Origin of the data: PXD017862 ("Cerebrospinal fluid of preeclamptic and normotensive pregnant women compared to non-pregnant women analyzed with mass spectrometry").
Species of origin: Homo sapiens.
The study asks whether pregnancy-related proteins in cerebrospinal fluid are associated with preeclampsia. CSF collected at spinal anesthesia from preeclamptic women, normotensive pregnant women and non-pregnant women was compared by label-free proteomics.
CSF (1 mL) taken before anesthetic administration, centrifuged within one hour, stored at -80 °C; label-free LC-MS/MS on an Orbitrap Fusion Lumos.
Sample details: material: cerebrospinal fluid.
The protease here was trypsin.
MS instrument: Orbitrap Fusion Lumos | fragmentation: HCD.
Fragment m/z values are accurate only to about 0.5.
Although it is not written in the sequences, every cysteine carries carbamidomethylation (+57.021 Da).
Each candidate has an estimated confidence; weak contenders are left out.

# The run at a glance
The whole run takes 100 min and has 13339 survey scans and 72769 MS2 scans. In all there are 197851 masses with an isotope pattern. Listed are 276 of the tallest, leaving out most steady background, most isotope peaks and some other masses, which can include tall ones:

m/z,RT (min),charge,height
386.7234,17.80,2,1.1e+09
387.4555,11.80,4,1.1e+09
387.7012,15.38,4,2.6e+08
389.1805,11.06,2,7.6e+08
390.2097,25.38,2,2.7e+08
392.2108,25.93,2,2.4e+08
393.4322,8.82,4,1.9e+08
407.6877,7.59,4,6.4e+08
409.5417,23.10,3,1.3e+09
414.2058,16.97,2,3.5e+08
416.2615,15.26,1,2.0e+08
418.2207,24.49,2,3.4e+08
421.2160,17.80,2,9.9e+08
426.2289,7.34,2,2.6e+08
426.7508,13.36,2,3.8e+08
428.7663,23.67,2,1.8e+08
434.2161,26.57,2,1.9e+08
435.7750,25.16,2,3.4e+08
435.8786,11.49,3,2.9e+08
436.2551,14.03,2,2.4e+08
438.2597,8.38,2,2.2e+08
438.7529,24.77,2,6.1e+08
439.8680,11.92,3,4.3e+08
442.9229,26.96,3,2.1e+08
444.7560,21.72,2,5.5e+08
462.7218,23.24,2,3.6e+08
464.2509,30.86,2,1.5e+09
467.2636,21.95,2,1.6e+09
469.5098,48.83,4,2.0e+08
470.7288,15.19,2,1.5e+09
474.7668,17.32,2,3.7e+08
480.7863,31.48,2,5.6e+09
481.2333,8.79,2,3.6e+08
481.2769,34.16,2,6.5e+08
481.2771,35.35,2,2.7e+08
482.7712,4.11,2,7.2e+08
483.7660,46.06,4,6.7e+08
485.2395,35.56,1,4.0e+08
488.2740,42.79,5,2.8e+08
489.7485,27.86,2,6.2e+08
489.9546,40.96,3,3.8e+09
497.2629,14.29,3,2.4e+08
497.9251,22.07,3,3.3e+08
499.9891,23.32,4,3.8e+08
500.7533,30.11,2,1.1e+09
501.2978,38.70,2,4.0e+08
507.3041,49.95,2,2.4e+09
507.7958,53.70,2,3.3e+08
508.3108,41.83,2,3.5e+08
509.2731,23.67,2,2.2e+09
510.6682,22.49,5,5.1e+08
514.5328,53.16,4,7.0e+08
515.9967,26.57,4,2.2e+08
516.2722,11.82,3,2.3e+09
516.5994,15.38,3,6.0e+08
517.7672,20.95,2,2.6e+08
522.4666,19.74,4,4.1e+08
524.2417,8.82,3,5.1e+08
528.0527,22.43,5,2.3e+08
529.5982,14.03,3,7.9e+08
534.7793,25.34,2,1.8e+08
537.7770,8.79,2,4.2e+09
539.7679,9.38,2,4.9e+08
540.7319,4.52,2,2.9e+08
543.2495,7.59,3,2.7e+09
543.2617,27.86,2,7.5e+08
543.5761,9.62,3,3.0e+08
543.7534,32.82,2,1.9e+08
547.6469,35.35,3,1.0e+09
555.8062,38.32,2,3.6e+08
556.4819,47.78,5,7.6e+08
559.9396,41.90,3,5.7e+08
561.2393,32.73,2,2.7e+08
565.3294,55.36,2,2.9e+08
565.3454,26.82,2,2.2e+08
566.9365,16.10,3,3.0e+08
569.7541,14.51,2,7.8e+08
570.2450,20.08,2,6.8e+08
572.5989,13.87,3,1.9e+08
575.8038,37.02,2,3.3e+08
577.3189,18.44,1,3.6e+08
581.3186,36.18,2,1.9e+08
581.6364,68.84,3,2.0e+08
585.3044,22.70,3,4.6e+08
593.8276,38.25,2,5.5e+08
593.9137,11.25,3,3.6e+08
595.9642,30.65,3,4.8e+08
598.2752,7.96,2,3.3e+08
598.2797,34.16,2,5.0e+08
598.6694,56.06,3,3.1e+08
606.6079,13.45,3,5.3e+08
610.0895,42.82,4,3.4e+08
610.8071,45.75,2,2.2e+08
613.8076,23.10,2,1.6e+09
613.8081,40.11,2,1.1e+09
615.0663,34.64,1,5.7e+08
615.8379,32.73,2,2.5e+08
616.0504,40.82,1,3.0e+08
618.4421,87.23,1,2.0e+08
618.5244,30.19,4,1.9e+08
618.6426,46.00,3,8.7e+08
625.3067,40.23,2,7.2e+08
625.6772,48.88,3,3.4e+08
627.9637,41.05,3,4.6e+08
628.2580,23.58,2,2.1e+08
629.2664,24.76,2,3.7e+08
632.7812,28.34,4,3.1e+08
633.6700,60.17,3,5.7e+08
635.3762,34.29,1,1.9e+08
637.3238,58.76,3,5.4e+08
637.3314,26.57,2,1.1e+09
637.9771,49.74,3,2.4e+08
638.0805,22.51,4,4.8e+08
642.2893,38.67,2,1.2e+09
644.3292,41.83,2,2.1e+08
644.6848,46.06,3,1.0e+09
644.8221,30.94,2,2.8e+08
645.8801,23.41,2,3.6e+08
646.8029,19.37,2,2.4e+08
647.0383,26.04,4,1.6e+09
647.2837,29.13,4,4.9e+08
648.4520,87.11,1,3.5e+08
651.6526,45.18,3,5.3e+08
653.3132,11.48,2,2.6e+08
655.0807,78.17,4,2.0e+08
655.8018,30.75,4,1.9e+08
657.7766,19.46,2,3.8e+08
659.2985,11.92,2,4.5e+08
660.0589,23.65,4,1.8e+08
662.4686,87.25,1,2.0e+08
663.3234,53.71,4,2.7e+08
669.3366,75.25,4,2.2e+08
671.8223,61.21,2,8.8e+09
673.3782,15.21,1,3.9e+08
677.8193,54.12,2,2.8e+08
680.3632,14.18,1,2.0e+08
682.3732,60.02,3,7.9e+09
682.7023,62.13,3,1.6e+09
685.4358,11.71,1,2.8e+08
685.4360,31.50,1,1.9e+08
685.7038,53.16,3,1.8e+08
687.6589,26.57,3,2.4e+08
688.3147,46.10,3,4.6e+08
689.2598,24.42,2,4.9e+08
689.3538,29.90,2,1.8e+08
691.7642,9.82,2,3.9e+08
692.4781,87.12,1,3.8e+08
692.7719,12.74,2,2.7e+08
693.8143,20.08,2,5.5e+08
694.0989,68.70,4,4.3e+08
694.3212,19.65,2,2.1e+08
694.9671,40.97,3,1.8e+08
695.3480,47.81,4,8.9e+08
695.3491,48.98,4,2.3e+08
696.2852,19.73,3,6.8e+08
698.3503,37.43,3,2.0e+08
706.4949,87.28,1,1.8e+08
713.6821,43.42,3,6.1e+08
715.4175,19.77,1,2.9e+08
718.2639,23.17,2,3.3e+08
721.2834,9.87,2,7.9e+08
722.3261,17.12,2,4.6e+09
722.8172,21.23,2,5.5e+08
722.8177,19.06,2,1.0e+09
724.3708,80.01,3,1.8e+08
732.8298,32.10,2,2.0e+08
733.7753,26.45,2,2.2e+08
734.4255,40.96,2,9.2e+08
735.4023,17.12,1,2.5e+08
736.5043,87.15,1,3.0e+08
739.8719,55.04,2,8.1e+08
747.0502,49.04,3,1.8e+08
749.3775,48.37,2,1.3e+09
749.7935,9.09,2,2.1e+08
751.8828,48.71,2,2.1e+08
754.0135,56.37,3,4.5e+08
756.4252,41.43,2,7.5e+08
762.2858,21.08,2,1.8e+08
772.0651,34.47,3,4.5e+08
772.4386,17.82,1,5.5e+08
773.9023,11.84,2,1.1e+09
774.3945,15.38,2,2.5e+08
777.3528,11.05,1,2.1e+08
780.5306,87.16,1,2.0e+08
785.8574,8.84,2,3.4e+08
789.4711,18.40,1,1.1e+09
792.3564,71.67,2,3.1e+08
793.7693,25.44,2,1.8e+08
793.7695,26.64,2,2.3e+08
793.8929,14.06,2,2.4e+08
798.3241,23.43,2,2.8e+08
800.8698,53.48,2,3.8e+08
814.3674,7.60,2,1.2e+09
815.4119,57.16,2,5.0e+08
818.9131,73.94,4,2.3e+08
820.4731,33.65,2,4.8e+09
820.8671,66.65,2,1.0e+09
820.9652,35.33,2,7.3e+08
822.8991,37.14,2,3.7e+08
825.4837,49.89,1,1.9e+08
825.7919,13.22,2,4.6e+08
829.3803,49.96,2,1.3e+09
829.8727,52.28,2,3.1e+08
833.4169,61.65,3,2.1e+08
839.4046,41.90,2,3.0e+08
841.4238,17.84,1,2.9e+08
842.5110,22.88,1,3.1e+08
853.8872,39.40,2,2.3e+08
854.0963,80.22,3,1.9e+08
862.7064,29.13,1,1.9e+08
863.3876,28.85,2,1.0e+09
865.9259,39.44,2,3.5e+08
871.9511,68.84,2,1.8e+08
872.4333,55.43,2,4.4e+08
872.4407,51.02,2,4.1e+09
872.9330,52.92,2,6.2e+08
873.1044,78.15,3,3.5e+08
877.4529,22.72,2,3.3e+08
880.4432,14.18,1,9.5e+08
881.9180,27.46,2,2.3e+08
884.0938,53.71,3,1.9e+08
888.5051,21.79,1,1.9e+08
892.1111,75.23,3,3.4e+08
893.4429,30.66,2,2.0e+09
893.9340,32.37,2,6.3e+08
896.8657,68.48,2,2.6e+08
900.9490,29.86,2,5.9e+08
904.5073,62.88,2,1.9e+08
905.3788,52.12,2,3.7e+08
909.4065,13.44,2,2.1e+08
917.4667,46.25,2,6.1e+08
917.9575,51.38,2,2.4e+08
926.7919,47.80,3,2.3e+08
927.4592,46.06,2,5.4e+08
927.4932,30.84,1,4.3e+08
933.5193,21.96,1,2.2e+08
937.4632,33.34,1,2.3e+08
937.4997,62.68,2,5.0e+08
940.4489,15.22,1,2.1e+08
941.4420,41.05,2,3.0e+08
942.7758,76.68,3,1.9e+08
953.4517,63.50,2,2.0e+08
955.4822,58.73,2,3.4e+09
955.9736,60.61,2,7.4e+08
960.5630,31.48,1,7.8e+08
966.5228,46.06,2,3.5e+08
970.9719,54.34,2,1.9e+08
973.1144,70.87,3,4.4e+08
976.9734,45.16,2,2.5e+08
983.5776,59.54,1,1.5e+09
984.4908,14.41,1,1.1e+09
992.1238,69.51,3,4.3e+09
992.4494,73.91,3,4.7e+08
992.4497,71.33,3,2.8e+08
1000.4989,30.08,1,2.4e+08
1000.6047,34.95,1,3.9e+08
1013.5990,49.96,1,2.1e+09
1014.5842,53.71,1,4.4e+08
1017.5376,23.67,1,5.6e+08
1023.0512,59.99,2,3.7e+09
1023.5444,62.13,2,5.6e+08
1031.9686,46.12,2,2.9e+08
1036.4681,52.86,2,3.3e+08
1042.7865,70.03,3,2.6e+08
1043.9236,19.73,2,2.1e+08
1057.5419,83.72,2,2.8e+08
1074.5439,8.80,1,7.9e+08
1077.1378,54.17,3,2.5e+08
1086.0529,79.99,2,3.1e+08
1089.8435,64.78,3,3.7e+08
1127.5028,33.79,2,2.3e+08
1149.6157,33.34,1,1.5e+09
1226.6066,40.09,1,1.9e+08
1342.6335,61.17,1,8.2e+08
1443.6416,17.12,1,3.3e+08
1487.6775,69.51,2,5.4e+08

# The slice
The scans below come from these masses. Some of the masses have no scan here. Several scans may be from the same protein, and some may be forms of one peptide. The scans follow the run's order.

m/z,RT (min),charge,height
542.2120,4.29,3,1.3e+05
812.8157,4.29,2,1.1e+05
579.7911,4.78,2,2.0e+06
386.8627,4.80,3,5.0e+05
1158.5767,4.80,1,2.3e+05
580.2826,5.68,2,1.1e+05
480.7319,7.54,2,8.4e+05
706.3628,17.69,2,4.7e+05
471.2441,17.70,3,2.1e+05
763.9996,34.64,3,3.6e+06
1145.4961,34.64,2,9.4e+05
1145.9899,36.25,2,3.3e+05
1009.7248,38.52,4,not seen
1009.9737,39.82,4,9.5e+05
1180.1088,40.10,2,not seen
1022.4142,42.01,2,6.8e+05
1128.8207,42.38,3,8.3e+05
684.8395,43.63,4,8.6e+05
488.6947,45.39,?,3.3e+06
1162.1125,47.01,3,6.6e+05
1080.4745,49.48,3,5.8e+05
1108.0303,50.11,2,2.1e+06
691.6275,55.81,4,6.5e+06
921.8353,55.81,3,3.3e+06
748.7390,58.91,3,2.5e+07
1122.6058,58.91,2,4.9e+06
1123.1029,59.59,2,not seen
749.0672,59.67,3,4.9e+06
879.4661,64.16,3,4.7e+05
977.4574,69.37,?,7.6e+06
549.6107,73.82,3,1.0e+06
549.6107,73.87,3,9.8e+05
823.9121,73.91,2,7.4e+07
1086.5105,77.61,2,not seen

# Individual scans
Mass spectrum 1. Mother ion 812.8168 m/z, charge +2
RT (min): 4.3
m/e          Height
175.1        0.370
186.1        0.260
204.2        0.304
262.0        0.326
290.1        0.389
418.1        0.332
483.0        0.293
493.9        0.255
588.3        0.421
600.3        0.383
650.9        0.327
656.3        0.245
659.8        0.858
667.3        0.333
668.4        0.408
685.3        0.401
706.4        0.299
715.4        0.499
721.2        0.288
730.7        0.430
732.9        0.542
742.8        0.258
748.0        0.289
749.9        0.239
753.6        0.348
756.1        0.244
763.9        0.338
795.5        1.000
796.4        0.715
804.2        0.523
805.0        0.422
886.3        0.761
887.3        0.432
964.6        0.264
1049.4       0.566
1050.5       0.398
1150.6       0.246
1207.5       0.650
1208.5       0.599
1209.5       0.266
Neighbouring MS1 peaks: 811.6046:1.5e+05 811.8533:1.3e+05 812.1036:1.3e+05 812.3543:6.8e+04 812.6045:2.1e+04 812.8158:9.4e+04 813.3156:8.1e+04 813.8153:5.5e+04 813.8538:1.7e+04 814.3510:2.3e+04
Candidate peptides:
1. CEQGTYGNDCHQR (confidence 0.99)
Source protein: Multiple epidermal growth factor-like domains protein 10 (MEGF10, Q96KG7)
Assignments: [(175.1, "y(1)"), (262.0, "a(2)"), (290.1, "b(2)"), (418.1, "b(3)"), (600.3, "y(4)"), (668.4, "y(11)++"), (715.4, "y(5)"), (721.2, "b(6)-H2O"), (732.9, "y(12)++"), (804.2, "precursor-H2O++"), (886.3, "y(7)"), (887.3, "y(7) isotope"), (1049.4, "y(8)"), (1050.5, "y(8) isotope"), (1150.6, "y(9)"), (1207.5, "y(10)"), (1208.5, "y(10) isotope")]

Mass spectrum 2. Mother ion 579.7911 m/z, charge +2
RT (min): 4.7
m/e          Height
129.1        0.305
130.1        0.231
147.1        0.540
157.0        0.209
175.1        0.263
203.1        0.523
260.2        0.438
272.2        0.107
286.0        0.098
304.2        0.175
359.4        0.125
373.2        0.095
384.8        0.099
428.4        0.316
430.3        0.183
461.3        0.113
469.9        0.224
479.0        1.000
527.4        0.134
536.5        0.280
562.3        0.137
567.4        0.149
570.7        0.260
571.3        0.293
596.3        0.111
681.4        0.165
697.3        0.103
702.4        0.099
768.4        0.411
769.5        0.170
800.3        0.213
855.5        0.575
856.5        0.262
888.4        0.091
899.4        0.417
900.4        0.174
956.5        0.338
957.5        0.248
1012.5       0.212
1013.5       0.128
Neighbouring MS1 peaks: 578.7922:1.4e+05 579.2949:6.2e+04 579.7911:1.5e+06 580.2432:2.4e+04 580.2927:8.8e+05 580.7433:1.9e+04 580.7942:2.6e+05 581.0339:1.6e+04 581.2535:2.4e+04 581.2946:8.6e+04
Candidate peptides:
1. SDTSSNHAVLK (confidence 0.99)
Source protein: Complement C1q tumor necrosis factor-related protein 3 (C1QTNF3, Q9BXJ4)
Assignments: [(129.1, "y(1)-H2O"), (147.1, "y(1)"), (175.1, "a(2)"), (203.1, "b(2)"), (260.2, "y(2)"), (286.0, "b(3)-H2O"), (304.2, "b(3)"), (359.4, "y(3)"), (373.2, "b(4)-H2O"), (384.8, "y(7)++"), (428.4, "y(8)++"), (430.3, "y(4)"), (469.9, "y(9)-H2O++"), (479.0, "y(9)++"), (527.4, "y(10)-H2O++"), (536.5, "y(10)++"), (567.4, "y(5)"), (570.7, "precursor-H2O++"), (681.4, "y(6)"), (768.4, "y(7)"), (769.5, "y(7) isotope"), (800.3, "b(8)"), (855.5, "y(8)"), (856.5, "y(8) isotope"), (899.4, "b(9)"), (900.4, "b(9) isotope"), (956.5, "y(9)"), (957.5, "y(9) isotope"), (1012.5, "b(10)"), (1013.5, "b(10) isotope")]

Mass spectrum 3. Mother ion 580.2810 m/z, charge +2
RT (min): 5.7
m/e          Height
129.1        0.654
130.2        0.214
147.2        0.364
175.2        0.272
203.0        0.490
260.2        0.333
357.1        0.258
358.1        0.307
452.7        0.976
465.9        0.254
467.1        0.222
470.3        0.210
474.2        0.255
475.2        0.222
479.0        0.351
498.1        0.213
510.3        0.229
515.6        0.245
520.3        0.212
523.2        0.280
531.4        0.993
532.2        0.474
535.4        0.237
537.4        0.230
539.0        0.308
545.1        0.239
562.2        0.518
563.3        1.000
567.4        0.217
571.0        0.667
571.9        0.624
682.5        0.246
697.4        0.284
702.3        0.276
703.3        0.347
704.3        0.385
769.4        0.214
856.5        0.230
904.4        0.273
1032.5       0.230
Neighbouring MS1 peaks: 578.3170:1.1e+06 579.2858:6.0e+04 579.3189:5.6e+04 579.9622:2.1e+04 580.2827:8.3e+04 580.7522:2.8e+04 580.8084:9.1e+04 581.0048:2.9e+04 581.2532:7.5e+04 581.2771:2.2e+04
Compared with scan 2, this peptide measures about 0.98 Da heavier. Shared peaks include that scan's b(2), y(1), y(2) and y(5).
Candidate peptides:
1. SDTSSN(+0.98)HAVLK (confidence 0.99)
Source protein: Complement C1q tumor necrosis factor-related protein 3 (C1QTNF3, Q9BXJ4)
Assignments: [(129.1, "y(1)-H2O"), (147.2, "y(1)"), (175.2, "a(2)"), (203.0, "b(2)"), (260.2, "y(2)"), (567.4, "y(5)"), (571.0, "precursor-H2O++"), (682.5, "y(6)"), (702.3, "a(7)"), (769.4, "y(7)"), (856.5, "y(8)")]

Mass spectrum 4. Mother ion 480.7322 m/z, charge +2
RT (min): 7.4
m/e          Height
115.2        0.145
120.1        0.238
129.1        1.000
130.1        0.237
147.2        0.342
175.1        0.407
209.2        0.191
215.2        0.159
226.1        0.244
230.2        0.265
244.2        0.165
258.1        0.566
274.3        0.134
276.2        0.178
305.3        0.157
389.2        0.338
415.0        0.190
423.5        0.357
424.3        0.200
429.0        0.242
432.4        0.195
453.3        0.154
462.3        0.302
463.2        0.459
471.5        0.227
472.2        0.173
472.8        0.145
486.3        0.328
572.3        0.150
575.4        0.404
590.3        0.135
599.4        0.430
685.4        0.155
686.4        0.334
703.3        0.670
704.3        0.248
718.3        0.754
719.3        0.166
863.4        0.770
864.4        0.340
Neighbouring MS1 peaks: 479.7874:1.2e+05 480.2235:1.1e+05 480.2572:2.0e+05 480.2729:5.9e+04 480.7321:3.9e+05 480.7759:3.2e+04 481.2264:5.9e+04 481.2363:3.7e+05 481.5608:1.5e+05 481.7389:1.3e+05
Candidate peptides:
1. PCQADTIR (confidence 0.99)
Source protein: Protein kinase C-binding protein NELL2 (NELL2, Q99435)
Assignments: [(175.1, "y(1)"), (230.2, "a(2)"), (258.1, "b(2)"), (389.2, "y(3)"), (432.4, "y(7)++"), (572.3, "b(5)"), (575.4, "y(5)"), (685.4, "y(6)-H2O"), (703.3, "y(6)"), (704.3, "y(6) isotope"), (863.4, "y(7)"), (864.4, "y(7) isotope")]

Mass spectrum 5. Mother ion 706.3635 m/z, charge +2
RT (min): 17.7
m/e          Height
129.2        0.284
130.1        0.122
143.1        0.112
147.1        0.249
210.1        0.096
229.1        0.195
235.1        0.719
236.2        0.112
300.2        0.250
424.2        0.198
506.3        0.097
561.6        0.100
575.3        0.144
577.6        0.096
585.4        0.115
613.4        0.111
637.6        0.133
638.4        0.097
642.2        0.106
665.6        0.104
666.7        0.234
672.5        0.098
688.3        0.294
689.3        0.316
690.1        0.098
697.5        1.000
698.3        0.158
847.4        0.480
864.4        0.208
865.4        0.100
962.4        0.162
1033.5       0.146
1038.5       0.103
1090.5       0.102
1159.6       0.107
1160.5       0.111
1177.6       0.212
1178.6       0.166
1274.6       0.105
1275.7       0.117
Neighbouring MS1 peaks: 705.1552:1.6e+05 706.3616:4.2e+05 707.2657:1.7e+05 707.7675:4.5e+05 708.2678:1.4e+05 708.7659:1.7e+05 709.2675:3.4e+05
Candidate peptides:
1. HPSLISSDSNNLK (confidence 0.99)
Source protein: Transmembrane protein 25 (TMEM25, Q86YD3)
Assignments: [(147.1, "y(1)"), (235.1, "b(2)"), (575.3, "y(5)"), (697.5, "precursor-H2O++"), (847.4, "y(8)-NH3"), (864.4, "y(8)"), (865.4, "y(8) isotope"), (1038.5, "b(10)"), (1090.5, "y(10)"), (1159.6, "y(11)-H2O"), (1160.5, "y(11)-NH3"), (1177.6, "y(11)"), (1178.6, "y(11) isotope"), (1274.6, "y(12)")]

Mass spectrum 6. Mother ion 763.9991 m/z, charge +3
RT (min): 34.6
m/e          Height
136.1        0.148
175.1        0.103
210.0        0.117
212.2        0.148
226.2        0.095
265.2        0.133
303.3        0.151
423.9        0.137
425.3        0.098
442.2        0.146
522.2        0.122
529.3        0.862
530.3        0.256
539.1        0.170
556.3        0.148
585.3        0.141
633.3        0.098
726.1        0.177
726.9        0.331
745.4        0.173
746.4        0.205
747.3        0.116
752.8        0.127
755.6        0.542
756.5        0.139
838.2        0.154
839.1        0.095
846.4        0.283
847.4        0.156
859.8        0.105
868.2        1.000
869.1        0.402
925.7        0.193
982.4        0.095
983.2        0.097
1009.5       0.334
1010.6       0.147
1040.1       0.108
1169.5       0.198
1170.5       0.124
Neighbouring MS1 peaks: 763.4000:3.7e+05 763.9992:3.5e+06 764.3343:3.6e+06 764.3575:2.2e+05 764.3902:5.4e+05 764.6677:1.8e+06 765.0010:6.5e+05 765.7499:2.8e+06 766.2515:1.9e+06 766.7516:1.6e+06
Candidate peptides:
1. NPDNDPQGPWCYTTDPEKR (confidence 0.99)
Source protein: Plasminogen (PLG, P00747)
Assignments: [(136.1, "imm Y"), (175.1, "y(1)"), (212.2, "b(2)"), (265.2, "y(4)++"), (303.3, "y(2)"), (423.9, "y(7)++"), (529.3, "y(4)"), (530.3, "y(4) isotope"), (539.1, "b(5)-NH3"), (556.3, "b(5)"), (585.3, "y(9)++"), (726.9, "y(11)++"), (745.4, "y(6)"), (746.4, "y(12)-H2O++"), (755.6, "y(12)++"), (838.2, "b(8)"), (839.1, "b(8) isotope"), (846.4, "y(7)"), (847.4, "y(7) isotope"), (868.2, "y(14)++"), (925.7, "y(15)++"), (982.4, "y(16)++"), (1009.5, "y(8)"), (1010.6, "y(8) isotope"), (1040.1, "y(17)++"), (1169.5, "y(9)"), (1170.5, "y(9) isotope")]

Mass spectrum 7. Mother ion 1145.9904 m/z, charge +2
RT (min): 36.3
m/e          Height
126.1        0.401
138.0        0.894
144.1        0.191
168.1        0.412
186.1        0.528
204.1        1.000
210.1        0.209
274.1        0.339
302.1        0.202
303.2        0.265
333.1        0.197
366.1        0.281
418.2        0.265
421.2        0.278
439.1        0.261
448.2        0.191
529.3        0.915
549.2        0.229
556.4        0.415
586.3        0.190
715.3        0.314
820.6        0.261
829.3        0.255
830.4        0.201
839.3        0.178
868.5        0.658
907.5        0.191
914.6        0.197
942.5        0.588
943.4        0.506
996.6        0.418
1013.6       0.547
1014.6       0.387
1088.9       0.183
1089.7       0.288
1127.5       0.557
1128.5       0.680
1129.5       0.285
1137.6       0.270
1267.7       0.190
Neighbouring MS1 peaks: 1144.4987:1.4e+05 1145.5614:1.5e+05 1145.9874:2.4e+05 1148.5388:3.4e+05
Against scan 6, the neutral mass is about 0.99 Da heavier. Recurring here: that scan's b(5), y(2), y(4) and y(14)++.
Candidate peptides:
1. NPDNDPQ(+0.98)GPWCYTTDPEKR (confidence 0.65)
Source protein: Plasminogen (PLG, P00747), if the peptide is right
Assignments: [(303.2, "y(2)"), (529.3, "y(4)"), (556.4, "b(5)"), (829.3, "y(7)-NH3"), (839.3, "b(8)"), (868.5, "y(14)++"), (1088.9, "y(18)++")]

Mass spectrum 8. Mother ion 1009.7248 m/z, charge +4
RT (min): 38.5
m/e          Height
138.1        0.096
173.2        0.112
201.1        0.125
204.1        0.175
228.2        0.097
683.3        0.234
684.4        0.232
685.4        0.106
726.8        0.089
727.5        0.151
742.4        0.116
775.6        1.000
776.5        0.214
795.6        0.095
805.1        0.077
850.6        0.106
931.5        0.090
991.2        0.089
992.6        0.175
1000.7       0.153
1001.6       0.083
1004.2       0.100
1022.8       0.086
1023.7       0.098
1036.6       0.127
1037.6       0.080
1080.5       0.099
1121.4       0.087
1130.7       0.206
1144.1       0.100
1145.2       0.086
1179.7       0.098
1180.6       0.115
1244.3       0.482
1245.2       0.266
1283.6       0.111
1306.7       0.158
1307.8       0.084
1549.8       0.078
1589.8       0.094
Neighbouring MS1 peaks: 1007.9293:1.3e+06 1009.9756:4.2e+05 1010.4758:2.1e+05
Candidate peptides:
1. SLPMDHPDSSQHGPPFEGQSQVQPPPSQEATPLQQEK (confidence 0.60)
Source protein: Extracellular matrix protein 1 (ECM1, Q16610), if the peptide is right
Assignments: [(173.2, "a(2)"), (201.1, "b(2)"), (742.4, "y(6)"), (775.6, "y(14)++"), (1022.8, "b(19)++"), (1130.7, "b(21)++"), (1244.3, "b(23)++"), (1283.6, "b(24)-H2O++"), (1549.8, "y(14)")]

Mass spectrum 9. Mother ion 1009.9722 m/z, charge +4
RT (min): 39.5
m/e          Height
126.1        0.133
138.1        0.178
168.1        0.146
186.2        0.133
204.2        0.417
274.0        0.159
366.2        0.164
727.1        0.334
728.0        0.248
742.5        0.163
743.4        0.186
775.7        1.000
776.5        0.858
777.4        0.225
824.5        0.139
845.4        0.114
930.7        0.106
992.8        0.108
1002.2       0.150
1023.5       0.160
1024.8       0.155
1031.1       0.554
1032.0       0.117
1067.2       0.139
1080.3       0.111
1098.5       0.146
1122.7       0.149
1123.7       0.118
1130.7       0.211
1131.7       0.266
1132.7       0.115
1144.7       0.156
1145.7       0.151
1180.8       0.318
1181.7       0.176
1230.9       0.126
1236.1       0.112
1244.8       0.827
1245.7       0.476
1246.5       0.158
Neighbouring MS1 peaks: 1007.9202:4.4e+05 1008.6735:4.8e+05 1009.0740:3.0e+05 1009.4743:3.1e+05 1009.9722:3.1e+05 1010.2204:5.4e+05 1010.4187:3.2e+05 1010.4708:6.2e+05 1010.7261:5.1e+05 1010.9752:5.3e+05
Candidate peptides:
1. SLPMDHPDSSQ(+0.98)HGPPFEGQSQVQPPPSQEATPLQQEK (confidence 0.30)
2. SLPMDHPDSSQHGPPFEGQ(+0.98)SQVQPPPSQEATPLQQEK (confidence 0.25)
3. SLPMDHPDSSQHGPPFEGQSQ(+0.98)VQPPPSQEATPLQQEK (confidence 0.05)
Source protein: Extracellular matrix protein 1 (ECM1, Q16610), if the peptide is right
Assignments for the first candidate: [(727.1, "y(13)++"), (742.5, "y(6)"), (775.7, "y(14)++"), (1023.5, "b(19)++"), (1067.2, "b(20)++ or b(10)"), (1144.7, "y(21)-H2O++"), (1180.8, "b(22)++"), (1244.8, "b(23)++")]

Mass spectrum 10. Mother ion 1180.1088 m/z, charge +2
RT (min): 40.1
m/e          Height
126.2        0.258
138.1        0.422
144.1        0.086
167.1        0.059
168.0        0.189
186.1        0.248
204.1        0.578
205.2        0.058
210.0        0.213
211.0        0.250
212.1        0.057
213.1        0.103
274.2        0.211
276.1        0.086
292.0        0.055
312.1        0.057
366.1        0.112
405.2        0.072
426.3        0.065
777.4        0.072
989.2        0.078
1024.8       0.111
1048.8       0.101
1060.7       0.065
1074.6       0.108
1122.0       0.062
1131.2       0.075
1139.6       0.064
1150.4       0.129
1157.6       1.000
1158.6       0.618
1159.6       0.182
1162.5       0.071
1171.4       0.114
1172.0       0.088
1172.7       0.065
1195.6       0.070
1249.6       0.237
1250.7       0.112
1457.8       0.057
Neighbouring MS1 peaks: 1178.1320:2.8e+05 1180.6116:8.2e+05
Candidate peptides:
1. VLVATCTSANGKPPSVVSWETR (confidence 0.90)
Source protein: Nectin-1 (NECTIN1, Q15223)
Assignments: [(213.1, "b(2)"), (276.1, "y(2)"), (312.1, "b(3)"), (405.2, "y(3)"), (777.4, "y(6)"), (989.2, "y(18)++"), (1024.8, "y(19)++"), (1060.7, "y(9)"), (1074.6, "b(11)"), (1139.6, "y(10)-H2O"), (1157.6, "y(10)"), (1158.6, "y(10) isotope"), (1171.4, "precursor-H2O++"), (1172.0, "precursor-NH3++")]

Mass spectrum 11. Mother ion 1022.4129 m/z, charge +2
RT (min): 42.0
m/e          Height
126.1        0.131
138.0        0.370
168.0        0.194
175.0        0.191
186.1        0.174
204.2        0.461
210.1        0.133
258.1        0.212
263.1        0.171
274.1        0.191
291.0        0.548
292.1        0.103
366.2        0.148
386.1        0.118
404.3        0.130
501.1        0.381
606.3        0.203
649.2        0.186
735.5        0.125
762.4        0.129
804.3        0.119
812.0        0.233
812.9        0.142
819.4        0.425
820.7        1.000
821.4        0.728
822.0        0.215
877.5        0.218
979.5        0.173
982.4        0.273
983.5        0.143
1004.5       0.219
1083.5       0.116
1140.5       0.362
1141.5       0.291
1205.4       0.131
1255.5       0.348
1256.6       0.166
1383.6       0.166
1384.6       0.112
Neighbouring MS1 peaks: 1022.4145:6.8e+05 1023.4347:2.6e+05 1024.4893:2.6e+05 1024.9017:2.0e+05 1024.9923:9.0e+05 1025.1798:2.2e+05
Candidate peptides: no peptide assigned

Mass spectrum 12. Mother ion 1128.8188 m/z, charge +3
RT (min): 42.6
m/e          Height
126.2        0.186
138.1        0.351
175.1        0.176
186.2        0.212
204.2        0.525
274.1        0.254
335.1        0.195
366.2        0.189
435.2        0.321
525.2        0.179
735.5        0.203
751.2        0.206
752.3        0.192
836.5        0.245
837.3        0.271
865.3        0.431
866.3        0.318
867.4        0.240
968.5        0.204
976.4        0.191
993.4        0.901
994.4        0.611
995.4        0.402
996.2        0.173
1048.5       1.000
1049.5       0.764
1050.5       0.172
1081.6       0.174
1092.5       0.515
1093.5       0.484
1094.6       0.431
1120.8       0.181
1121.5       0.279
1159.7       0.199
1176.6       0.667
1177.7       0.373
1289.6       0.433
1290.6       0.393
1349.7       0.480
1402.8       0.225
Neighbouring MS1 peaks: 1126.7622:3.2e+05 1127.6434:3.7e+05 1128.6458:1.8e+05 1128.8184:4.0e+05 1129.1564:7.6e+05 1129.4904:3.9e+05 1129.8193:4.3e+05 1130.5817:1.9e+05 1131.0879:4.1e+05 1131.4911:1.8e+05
Candidate peptides:
1. LSSQCLHQN(+0.98)GETLYNSGDTWVQNCQQCR (confidence 0.50)
2. LSSQ(+0.98)CLHQNGETLYNSGDTWVQNCQQCR (confidence 0.10)
3. LSSQCLHQ(+0.98)NGETLYNSGDTWVQNCQQCR (confidence 0.10)
Source protein: Protein kinase C-binding protein NELL2 (NELL2, Q99435), if the peptide is right
Assignments for the first candidate: [(175.1, "y(1)"), (335.1, "y(2)"), (735.5, "b(13)++"), (751.2, "y(5)"), (865.3, "y(6)"), (976.4, "y(7)-NH3"), (993.4, "y(7)"), (994.4, "y(7) isotope"), (1092.5, "y(8)"), (1121.5, "y(18)-NH3++ or y(18)-H2O++")]

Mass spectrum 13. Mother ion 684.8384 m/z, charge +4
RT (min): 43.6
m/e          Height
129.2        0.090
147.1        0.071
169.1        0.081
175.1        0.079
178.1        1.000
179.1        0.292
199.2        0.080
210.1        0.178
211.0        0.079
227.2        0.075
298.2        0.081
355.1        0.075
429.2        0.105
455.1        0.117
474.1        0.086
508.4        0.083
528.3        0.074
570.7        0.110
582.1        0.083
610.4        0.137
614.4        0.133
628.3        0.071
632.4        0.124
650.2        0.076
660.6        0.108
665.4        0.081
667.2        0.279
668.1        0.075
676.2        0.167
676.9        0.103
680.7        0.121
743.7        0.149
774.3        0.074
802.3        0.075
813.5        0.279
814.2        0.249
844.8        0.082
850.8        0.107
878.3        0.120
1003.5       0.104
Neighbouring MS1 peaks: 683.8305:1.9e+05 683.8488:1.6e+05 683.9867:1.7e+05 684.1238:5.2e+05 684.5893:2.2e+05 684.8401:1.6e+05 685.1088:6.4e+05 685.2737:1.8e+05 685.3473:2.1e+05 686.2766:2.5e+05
Candidate peptides:
1. APEPISTQSHSVLILFHSDNSGENR selected as M+1 (confidence 0.65)
2. APEPISTQ(+0.98)SHSVLILFHSDNSGENR (confidence 0.10)
Source protein: Mannan-binding lectin serine protease 1 (MASP1, P48740), if the peptide is right
Assignments for the first candidate: [(169.1, "b(2)"), (175.1, "y(1)"), (298.2, "b(3)"), (508.4, "b(5) or y(9)++"), (665.4, "b(13)-H2O++"), (676.2, "y(6)"), (743.7, "y(20)+++"), (774.3, "y(7)-NH3"), (813.5, "y(22)+++"), (844.8, "y(15)++"), (878.3, "y(8)")]

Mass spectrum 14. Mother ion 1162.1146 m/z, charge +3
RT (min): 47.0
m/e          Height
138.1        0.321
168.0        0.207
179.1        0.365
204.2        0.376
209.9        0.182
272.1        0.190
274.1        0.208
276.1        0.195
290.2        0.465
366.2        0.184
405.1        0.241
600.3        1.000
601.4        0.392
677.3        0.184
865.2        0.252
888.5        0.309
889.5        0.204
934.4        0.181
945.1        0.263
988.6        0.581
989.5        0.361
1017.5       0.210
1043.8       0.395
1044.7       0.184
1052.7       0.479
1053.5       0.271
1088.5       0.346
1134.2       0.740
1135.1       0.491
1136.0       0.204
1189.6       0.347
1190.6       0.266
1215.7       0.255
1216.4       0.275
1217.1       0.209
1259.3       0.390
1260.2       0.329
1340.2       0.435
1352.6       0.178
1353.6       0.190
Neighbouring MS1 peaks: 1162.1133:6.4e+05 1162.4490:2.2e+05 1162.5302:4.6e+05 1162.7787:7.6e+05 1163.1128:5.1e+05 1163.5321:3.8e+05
Candidate peptides:
1. CQ(+0.98)CDELCSYYQSCCTDYTAECKPQVTR selected as M+1 (confidence 0.50)
2. CQCDELCSYYQ(+0.98)SCCTDYTAECKPQVTR selected as M+1 (confidence 0.25)
3. CQ(+0.98)CDELCSYYQ(+0.98)SCCTDYTAECKPQVTR (confidence 0.10)
Source protein: Vitronectin (VTN, P04004)
Assignments for the first candidate: [(272.1, "b(2)-H2O"), (276.1, "y(2)"), (290.2, "b(2)"), (600.3, "y(5)"), (601.4, "y(5) isotope"), (865.2, "y(14)++"), (888.5, "y(7)"), (889.5, "y(7) isotope"), (945.1, "y(15)++"), (988.6, "y(16)++"), (1017.5, "y(8)"), (1052.7, "y(17)++"), (1088.5, "y(9)"), (1134.2, "y(18)++"), (1189.6, "y(10)"), (1190.6, "y(10) isotope"), (1215.7, "y(19)++"), (1259.3, "y(20)++"), (1352.6, "y(11)"), (1353.6, "y(11) isotope")]

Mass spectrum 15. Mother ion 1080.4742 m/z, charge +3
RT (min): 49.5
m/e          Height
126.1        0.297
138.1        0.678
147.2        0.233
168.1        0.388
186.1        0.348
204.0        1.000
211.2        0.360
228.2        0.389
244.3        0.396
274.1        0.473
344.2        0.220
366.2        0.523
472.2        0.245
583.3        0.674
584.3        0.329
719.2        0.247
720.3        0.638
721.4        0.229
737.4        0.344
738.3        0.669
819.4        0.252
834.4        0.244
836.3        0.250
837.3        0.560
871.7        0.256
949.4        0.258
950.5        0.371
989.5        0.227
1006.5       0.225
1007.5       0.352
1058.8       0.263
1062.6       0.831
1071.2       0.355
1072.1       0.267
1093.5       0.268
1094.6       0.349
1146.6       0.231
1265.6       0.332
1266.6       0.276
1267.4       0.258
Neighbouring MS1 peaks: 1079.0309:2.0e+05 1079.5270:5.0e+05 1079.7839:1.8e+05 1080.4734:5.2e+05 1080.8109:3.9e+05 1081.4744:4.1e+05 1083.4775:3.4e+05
Candidate peptides:
1. VQSTELCAGHLAGGTDSCQ(+0.98)GDSGGPLVCFEK selected as M+1 (confidence 0.85)
Source protein: Plasminogen (PLG, P00747)
Assignments: [(147.2, "y(1)"), (228.2, "b(2)"), (583.3, "y(4)"), (584.3, "y(4) isotope"), (834.4, "b(17)-NH3++ or b(17)-H2O++"), (949.4, "y(8)"), (989.5, "y(9)-NH3"), (1006.5, "y(9)"), (1093.5, "y(10)"), (1265.6, "y(12)"), (1266.6, "y(12) isotope")]

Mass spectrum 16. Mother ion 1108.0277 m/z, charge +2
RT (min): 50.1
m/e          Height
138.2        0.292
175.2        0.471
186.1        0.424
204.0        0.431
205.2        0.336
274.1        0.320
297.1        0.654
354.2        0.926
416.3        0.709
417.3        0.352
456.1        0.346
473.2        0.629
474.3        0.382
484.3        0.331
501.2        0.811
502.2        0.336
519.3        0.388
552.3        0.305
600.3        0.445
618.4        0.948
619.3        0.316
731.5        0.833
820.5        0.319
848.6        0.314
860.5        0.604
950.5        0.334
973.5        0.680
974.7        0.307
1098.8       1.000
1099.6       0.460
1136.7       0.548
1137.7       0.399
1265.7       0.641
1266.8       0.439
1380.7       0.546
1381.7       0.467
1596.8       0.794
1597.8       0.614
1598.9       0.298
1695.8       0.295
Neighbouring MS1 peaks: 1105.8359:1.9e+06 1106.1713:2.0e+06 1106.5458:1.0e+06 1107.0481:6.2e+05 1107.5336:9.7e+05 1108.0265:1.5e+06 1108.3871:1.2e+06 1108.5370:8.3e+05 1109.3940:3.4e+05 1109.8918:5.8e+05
Candidate peptides:
1. EGQGFVSEDEYLEISDIKR selected as M+1 (confidence 0.90)
Source protein: Opioid-binding protein/cell adhesion molecule (OPCML, Q14982)
Assignments: [(175.2, "y(1)"), (297.1, "b(3)-H2O"), (354.2, "b(4)-H2O"), (416.3, "y(3)"), (501.2, "b(5)-H2O"), (502.2, "b(5)-H2O isotope"), (519.3, "b(5)"), (600.3, "b(6)-H2O"), (618.4, "y(5) or b(6)"), (731.5, "y(6)"), (848.6, "y(14)++"), (860.5, "y(7)"), (950.5, "y(16)++"), (973.5, "y(8)"), (974.7, "y(8) isotope"), (1098.8, "precursor-H2O++"), (1136.7, "y(9)"), (1137.7, "y(9) isotope"), (1265.7, "y(10)"), (1266.8, "y(10) isotope"), (1380.7, "y(11)"), (1381.7, "y(11) isotope"), (1596.8, "y(13)"), (1597.8, "y(13) isotope"), (1695.8, "y(14)")]

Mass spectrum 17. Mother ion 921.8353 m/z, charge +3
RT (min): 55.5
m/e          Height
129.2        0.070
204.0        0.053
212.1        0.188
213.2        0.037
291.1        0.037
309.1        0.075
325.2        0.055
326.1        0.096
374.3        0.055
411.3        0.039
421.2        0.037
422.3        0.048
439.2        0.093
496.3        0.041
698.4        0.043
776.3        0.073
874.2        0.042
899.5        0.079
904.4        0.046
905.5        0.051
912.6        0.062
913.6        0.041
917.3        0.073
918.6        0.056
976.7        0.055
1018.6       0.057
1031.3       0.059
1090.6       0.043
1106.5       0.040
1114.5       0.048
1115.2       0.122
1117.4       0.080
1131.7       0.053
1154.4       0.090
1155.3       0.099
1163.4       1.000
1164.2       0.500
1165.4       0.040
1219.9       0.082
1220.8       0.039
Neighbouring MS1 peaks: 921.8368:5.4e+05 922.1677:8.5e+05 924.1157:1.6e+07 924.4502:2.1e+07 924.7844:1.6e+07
Candidate peptides:
1. NPNLPPETVDSLKNILTSNNIDVKK (confidence 0.90)
Source protein: Apolipoprotein D (APOD, P05090)
Assignments: [(212.1, "b(2)"), (309.1, "b(3)-NH3"), (326.1, "b(3)"), (374.3, "y(3)"), (411.3, "a(4)"), (421.2, "b(4)-H2O"), (422.3, "b(4)-NH3"), (439.2, "b(4)"), (698.4, "y(6)-H2O"), (899.5, "y(8)-H2O"), (1018.6, "y(9)"), (1131.7, "y(10)"), (1154.4, "y(21)-H2O++ or y(21)-NH3++"), (1163.4, "y(21)++"), (1219.9, "y(22)++")]

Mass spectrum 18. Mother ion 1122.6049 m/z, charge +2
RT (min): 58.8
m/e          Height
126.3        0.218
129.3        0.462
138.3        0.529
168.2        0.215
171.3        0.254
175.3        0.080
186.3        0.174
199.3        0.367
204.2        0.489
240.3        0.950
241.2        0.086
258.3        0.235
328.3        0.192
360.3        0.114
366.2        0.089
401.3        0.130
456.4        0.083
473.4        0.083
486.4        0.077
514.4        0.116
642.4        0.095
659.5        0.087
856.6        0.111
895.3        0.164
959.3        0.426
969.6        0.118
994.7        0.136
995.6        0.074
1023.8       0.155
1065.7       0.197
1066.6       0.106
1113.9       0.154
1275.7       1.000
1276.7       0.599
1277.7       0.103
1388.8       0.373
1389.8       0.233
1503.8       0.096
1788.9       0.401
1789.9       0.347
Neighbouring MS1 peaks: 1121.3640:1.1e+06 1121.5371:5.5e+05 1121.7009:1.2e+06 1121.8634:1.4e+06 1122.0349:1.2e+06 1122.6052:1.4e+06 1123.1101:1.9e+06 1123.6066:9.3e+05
Candidate peptides:
1. VVEKPSTDLPLGTTFWLGQR (confidence 0.99)
Source protein: Protein kinase C-binding protein NELL2 (NELL2, Q99435)
Assignments: [(171.3, "a(2)"), (175.3, "y(1)"), (199.3, "b(2)"), (328.3, "b(3)"), (360.3, "y(3)"), (456.4, "b(4)"), (473.4, "y(4)"), (642.4, "y(5)-NH3"), (659.5, "y(5)"), (856.6, "b(8)"), (895.3, "y(16)++"), (959.3, "y(17)++"), (969.6, "b(9)"), (1023.8, "y(18)++"), (1065.7, "y(9)"), (1113.9, "precursor-H2O++"), (1275.7, "y(11)"), (1276.7, "y(11) isotope"), (1388.8, "y(12)"), (1389.8, "y(12) isotope"), (1503.8, "y(13)"), (1788.9, "y(16)"), (1789.9, "y(16) isotope")]

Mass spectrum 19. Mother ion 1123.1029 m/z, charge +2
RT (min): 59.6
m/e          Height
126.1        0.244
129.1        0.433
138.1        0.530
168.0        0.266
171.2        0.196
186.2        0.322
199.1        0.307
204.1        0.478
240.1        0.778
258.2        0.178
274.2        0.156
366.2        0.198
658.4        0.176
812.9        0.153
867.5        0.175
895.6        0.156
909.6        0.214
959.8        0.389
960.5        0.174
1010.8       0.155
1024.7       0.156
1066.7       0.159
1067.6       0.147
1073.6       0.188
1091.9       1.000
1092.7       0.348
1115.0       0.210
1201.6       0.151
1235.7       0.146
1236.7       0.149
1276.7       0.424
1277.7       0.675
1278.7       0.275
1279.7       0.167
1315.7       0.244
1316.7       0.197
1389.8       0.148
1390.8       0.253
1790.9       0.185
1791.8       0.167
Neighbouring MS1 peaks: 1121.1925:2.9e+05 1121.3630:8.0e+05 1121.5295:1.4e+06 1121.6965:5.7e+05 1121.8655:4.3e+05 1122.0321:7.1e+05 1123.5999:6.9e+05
Candidate peptides:
1. VVEKPSTDLPLGTTFWLGQ(+0.98)R (confidence 0.70)
Source protein: Protein kinase C-binding protein NELL2 (NELL2, Q99435), if the peptide is right
Assignments: [(171.2, "a(2)"), (199.1, "b(2)"), (895.6, "y(16)++"), (959.8, "y(17)++"), (1066.7, "b(10) or y(9)"), (1073.6, "y(19)++"), (1115.0, "precursor-NH3++"), (1236.7, "b(12)"), (1276.7, "y(11)"), (1389.8, "y(12)")]

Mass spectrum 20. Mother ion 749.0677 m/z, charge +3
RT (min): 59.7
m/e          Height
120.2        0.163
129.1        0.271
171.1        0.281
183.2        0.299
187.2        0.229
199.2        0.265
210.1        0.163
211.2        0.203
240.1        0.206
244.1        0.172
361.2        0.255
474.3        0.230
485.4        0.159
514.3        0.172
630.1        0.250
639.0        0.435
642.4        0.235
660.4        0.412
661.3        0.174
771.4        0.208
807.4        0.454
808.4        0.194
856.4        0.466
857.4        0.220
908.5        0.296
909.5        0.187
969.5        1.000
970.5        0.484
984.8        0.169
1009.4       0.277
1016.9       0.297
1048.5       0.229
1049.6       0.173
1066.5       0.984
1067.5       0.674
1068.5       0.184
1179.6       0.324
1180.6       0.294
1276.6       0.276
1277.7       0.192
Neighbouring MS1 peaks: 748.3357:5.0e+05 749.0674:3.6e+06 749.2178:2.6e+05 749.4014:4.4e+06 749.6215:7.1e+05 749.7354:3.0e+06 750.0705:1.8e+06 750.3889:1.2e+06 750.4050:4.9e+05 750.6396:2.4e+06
Relative to scan 18, the neutral mass is about 0.99 Da heavier. The peaks in common include scan 18's b(2), b(8) and b(9).
Candidate peptides:
1. VVEKPSTDLPLGTTFWLGQ(+0.98)R (confidence 0.95)
Source protein: Protein kinase C-binding protein NELL2 (NELL2, Q99435)
Assignments: [(120.2, "imm F"), (171.1, "a(2)"), (199.2, "b(2)"), (361.2, "y(3)"), (474.3, "y(4)"), (485.4, "b(9)++"), (630.1, "y(11)-H2O++"), (639.0, "y(11)++"), (642.4, "y(5)-H2O"), (660.4, "y(5)"), (661.3, "y(5) isotope"), (807.4, "y(6)"), (808.4, "y(6) isotope"), (856.4, "b(8)"), (857.4, "b(8) isotope"), (908.5, "y(7)"), (909.5, "y(7) isotope"), (969.5, "b(9)"), (970.5, "b(9) isotope"), (1009.4, "y(8)"), (1048.5, "y(9)-H2O"), (1049.6, "y(9)-H2O isotope"), (1066.5, "y(9)"), (1067.5, "y(9) isotope"), (1179.6, "y(10) or b(11)"), (1276.6, "y(11)"), (1277.7, "y(11) isotope")]

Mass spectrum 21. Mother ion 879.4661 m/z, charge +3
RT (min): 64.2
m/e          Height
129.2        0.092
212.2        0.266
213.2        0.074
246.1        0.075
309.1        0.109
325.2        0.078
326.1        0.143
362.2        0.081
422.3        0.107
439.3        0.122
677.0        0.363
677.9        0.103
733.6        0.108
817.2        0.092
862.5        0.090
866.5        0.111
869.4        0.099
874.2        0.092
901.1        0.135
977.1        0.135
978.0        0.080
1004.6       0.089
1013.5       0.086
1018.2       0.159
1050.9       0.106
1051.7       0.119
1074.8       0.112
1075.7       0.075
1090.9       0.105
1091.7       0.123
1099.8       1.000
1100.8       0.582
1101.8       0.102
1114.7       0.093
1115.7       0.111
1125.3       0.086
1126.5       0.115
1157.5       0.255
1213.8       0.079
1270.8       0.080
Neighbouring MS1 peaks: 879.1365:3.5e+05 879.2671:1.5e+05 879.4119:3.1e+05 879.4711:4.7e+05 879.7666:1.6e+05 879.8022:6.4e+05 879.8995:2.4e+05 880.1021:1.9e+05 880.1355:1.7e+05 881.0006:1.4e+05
Candidate peptides:
1. NPNLPPETVDSLKNILTSNN(+0.98)IDVK (confidence 0.35)
2. NPNLPPETVDSLKNILTSN(+0.98)NIDVK (confidence 0.35)
3. NPNLPPETVDSLKN(+0.98)ILTSNNIDVK (confidence 0.10)
Source protein: Apolipoprotein D (APOD, P05090), if the peptide is right
Assignments for the first candidate: [(129.2, "y(1)-H2O"), (212.2, "b(2)"), (246.1, "y(2)"), (309.1, "b(3)-NH3"), (326.1, "b(3)"), (422.3, "b(4)-NH3"), (439.3, "b(4)"), (733.6, "y(20)+++"), (817.2, "b(15)++"), (1004.6, "y(9)"), (1050.9, "y(19)++"), (1099.8, "y(20)++")]

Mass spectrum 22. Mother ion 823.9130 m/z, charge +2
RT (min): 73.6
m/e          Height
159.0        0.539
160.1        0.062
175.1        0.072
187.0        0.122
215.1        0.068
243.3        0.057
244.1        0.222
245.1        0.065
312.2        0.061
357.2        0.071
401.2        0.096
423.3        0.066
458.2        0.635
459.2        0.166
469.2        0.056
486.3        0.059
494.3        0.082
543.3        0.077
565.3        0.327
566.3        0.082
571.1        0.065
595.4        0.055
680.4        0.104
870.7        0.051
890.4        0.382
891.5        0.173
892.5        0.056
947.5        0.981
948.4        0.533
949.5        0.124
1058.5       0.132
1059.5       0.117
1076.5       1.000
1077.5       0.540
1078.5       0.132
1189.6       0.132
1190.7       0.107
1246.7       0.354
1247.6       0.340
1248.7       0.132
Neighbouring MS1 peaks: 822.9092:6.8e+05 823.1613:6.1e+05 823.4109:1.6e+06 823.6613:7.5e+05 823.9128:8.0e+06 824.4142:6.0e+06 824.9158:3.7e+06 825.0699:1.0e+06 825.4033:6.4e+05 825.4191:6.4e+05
Candidate peptides:
1. DVWGIEGPIDAAFTR (confidence 0.99)
Source protein: Vitronectin (VTN, P04004)
Assignments: [(159.0, "imm W"), (175.1, "y(1)"), (187.0, "a(2)"), (215.1, "b(2)"), (401.2, "b(3)"), (423.3, "y(3)"), (458.2, "b(4)"), (459.2, "b(4) isotope"), (494.3, "y(4)"), (543.3, "a(5)"), (565.3, "y(5)"), (566.3, "y(5) isotope"), (571.1, "b(5)"), (595.4, "y(11)++"), (680.4, "y(6)"), (890.4, "y(8)"), (891.5, "y(8) isotope"), (947.5, "y(9)"), (948.4, "y(9) isotope"), (1058.5, "y(10)-H2O"), (1076.5, "y(10)"), (1077.5, "y(10) isotope"), (1189.6, "y(11)"), (1190.7, "y(11) isotope"), (1246.7, "y(12)"), (1247.6, "y(12) isotope")]

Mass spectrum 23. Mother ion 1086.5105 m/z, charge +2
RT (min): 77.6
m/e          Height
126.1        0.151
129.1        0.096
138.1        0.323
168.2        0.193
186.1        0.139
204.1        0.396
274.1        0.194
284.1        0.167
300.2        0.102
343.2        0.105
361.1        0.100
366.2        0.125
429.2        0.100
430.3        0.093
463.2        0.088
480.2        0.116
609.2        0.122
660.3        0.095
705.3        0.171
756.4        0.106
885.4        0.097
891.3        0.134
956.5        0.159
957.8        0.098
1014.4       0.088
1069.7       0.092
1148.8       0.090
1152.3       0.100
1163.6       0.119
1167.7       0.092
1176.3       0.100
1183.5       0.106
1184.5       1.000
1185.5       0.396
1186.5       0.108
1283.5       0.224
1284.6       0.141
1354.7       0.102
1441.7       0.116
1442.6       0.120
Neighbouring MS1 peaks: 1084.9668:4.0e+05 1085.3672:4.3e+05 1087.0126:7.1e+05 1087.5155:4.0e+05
Candidate peptides:
1. GILSCEASAVPMAEFQ(+0.98)WFK (confidence 0.98)
Source protein: Opioid-binding protein/cell adhesion molecule (OPCML, Q14982)
Assignments: [(129.1, "y(1)-H2O"), (284.1, "b(3)"), (343.2, "a(4)"), (463.2, "y(3)-NH3"), (480.2, "y(3)"), (609.2, "y(4)"), (660.3, "b(6)"), (756.4, "y(5)"), (885.4, "y(6)"), (956.5, "y(7)"), (1184.5, "y(9)"), (1185.5, "y(9) isotope"), (1283.5, "y(10)"), (1284.6, "y(10) isotope"), (1354.7, "y(11)"), (1441.7, "y(12)"), (1442.6, "y(12) isotope")]

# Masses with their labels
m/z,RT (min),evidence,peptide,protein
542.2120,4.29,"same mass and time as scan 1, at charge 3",CEQGTYGNDCHQR,MEGF10
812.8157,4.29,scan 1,CEQGTYGNDCHQR,MEGF10
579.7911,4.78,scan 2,SDTSSNHAVLK,C1QTNF3
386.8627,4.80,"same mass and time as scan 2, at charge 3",SDTSSNHAVLK,C1QTNF3
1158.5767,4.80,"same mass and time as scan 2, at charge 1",SDTSSNHAVLK,C1QTNF3
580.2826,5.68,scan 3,SDTSSN(+0.98)HAVLK,C1QTNF3
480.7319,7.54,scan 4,PCQADTIR,NELL2
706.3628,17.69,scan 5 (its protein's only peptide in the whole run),HPSLISSDSNNLK,TMEM25 (rests on one peptide)
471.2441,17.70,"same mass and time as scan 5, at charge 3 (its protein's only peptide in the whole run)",HPSLISSDSNNLK,TMEM25 (rests on one peptide)
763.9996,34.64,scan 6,NPDNDPQGPWCYTTDPEKR,PLG
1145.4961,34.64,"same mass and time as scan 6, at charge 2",NPDNDPQGPWCYTTDPEKR,PLG
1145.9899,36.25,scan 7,NPDNDPQ(+0.98)GPWCYTTDPEKR (uncertain),"PLG, if the peptide is right"
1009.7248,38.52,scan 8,SLPMDHPDSSQHGPPFEGQSQVQPPPSQEATPLQQEK (uncertain),"ECM1, if the peptide is right"
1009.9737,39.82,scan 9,SLPMDHPDSSQ(+0.98)HGPPFEGQSQVQPPPSQEATPLQQEK (only a guess),"ECM1, if the peptide is right"
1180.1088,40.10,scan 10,VLVATCTSANGKPPSVVSWETR,NECTIN1
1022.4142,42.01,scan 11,unknown,-
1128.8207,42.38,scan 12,LSSQCLHQN(+0.98)GETLYNSGDTWVQNCQQCR (uncertain),"NELL2, if the peptide is right"
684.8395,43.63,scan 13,APEPISTQSHSVLILFHSDNSGENR selected as M+1 (uncertain),"MASP1, if the peptide is right"
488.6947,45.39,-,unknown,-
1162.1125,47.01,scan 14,CQ(+0.98)CDELCSYYQSCCTDYTAECKPQVTR selected as M+1 (uncertain),VTN
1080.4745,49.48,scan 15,VQSTELCAGHLAGGTDSCQ(+0.98)GDSGGPLVCFEK selected as M+1,PLG
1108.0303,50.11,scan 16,EGQGFVSEDEYLEISDIKR selected as M+1,OPCML
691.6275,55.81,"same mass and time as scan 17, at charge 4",NPNLPPETVDSLKNILTSNNIDVKK,APOD
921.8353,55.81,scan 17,NPNLPPETVDSLKNILTSNNIDVKK,APOD
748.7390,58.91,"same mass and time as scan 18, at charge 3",VVEKPSTDLPLGTTFWLGQR,NELL2
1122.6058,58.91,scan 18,VVEKPSTDLPLGTTFWLGQR,NELL2
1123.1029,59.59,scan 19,VVEKPSTDLPLGTTFWLGQ(+0.98)R (uncertain),"NELL2, if the peptide is right"
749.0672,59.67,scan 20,VVEKPSTDLPLGTTFWLGQ(+0.98)R,NELL2
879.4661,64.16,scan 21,NPNLPPETVDSLKNILTSNN(+0.98)IDVK (only a guess),"APOD, if the peptide is right"
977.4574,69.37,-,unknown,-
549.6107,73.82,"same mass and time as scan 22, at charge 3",DVWGIEGPIDAAFTR,VTN
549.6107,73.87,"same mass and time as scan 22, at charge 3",DVWGIEGPIDAAFTR,VTN
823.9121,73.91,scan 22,DVWGIEGPIDAAFTR,VTN
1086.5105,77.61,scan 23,GILSCEASAVPMAEFQ(+0.98)WFK,OPCML

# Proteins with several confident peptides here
- Scans 4, 18 and 20: 2 peptides of Protein kinase C-binding protein NELL2 (NELL2, Q99435). These scans cover residues 175-194 and 759-766 of its 816 residues. Scans 12 and 19 may belong here too.
- Scans 6 and 15: 2 peptides of Plasminogen (PLG, P00747). These scans cover residues 154-172 and 739-769 of its 810 residues. Scan 7 may belong here too.
- Scans 14 and 22: 2 peptides of Vitronectin (VTN, P04004). These scans cover residues 38-64 and 198-212 of its 478 residues.
- Scans 16 and 23: 2 peptides of Opioid-binding protein/cell adhesion molecule (OPCML, Q14982). These scans cover residues 176-194 and 240-258 of its 345 residues.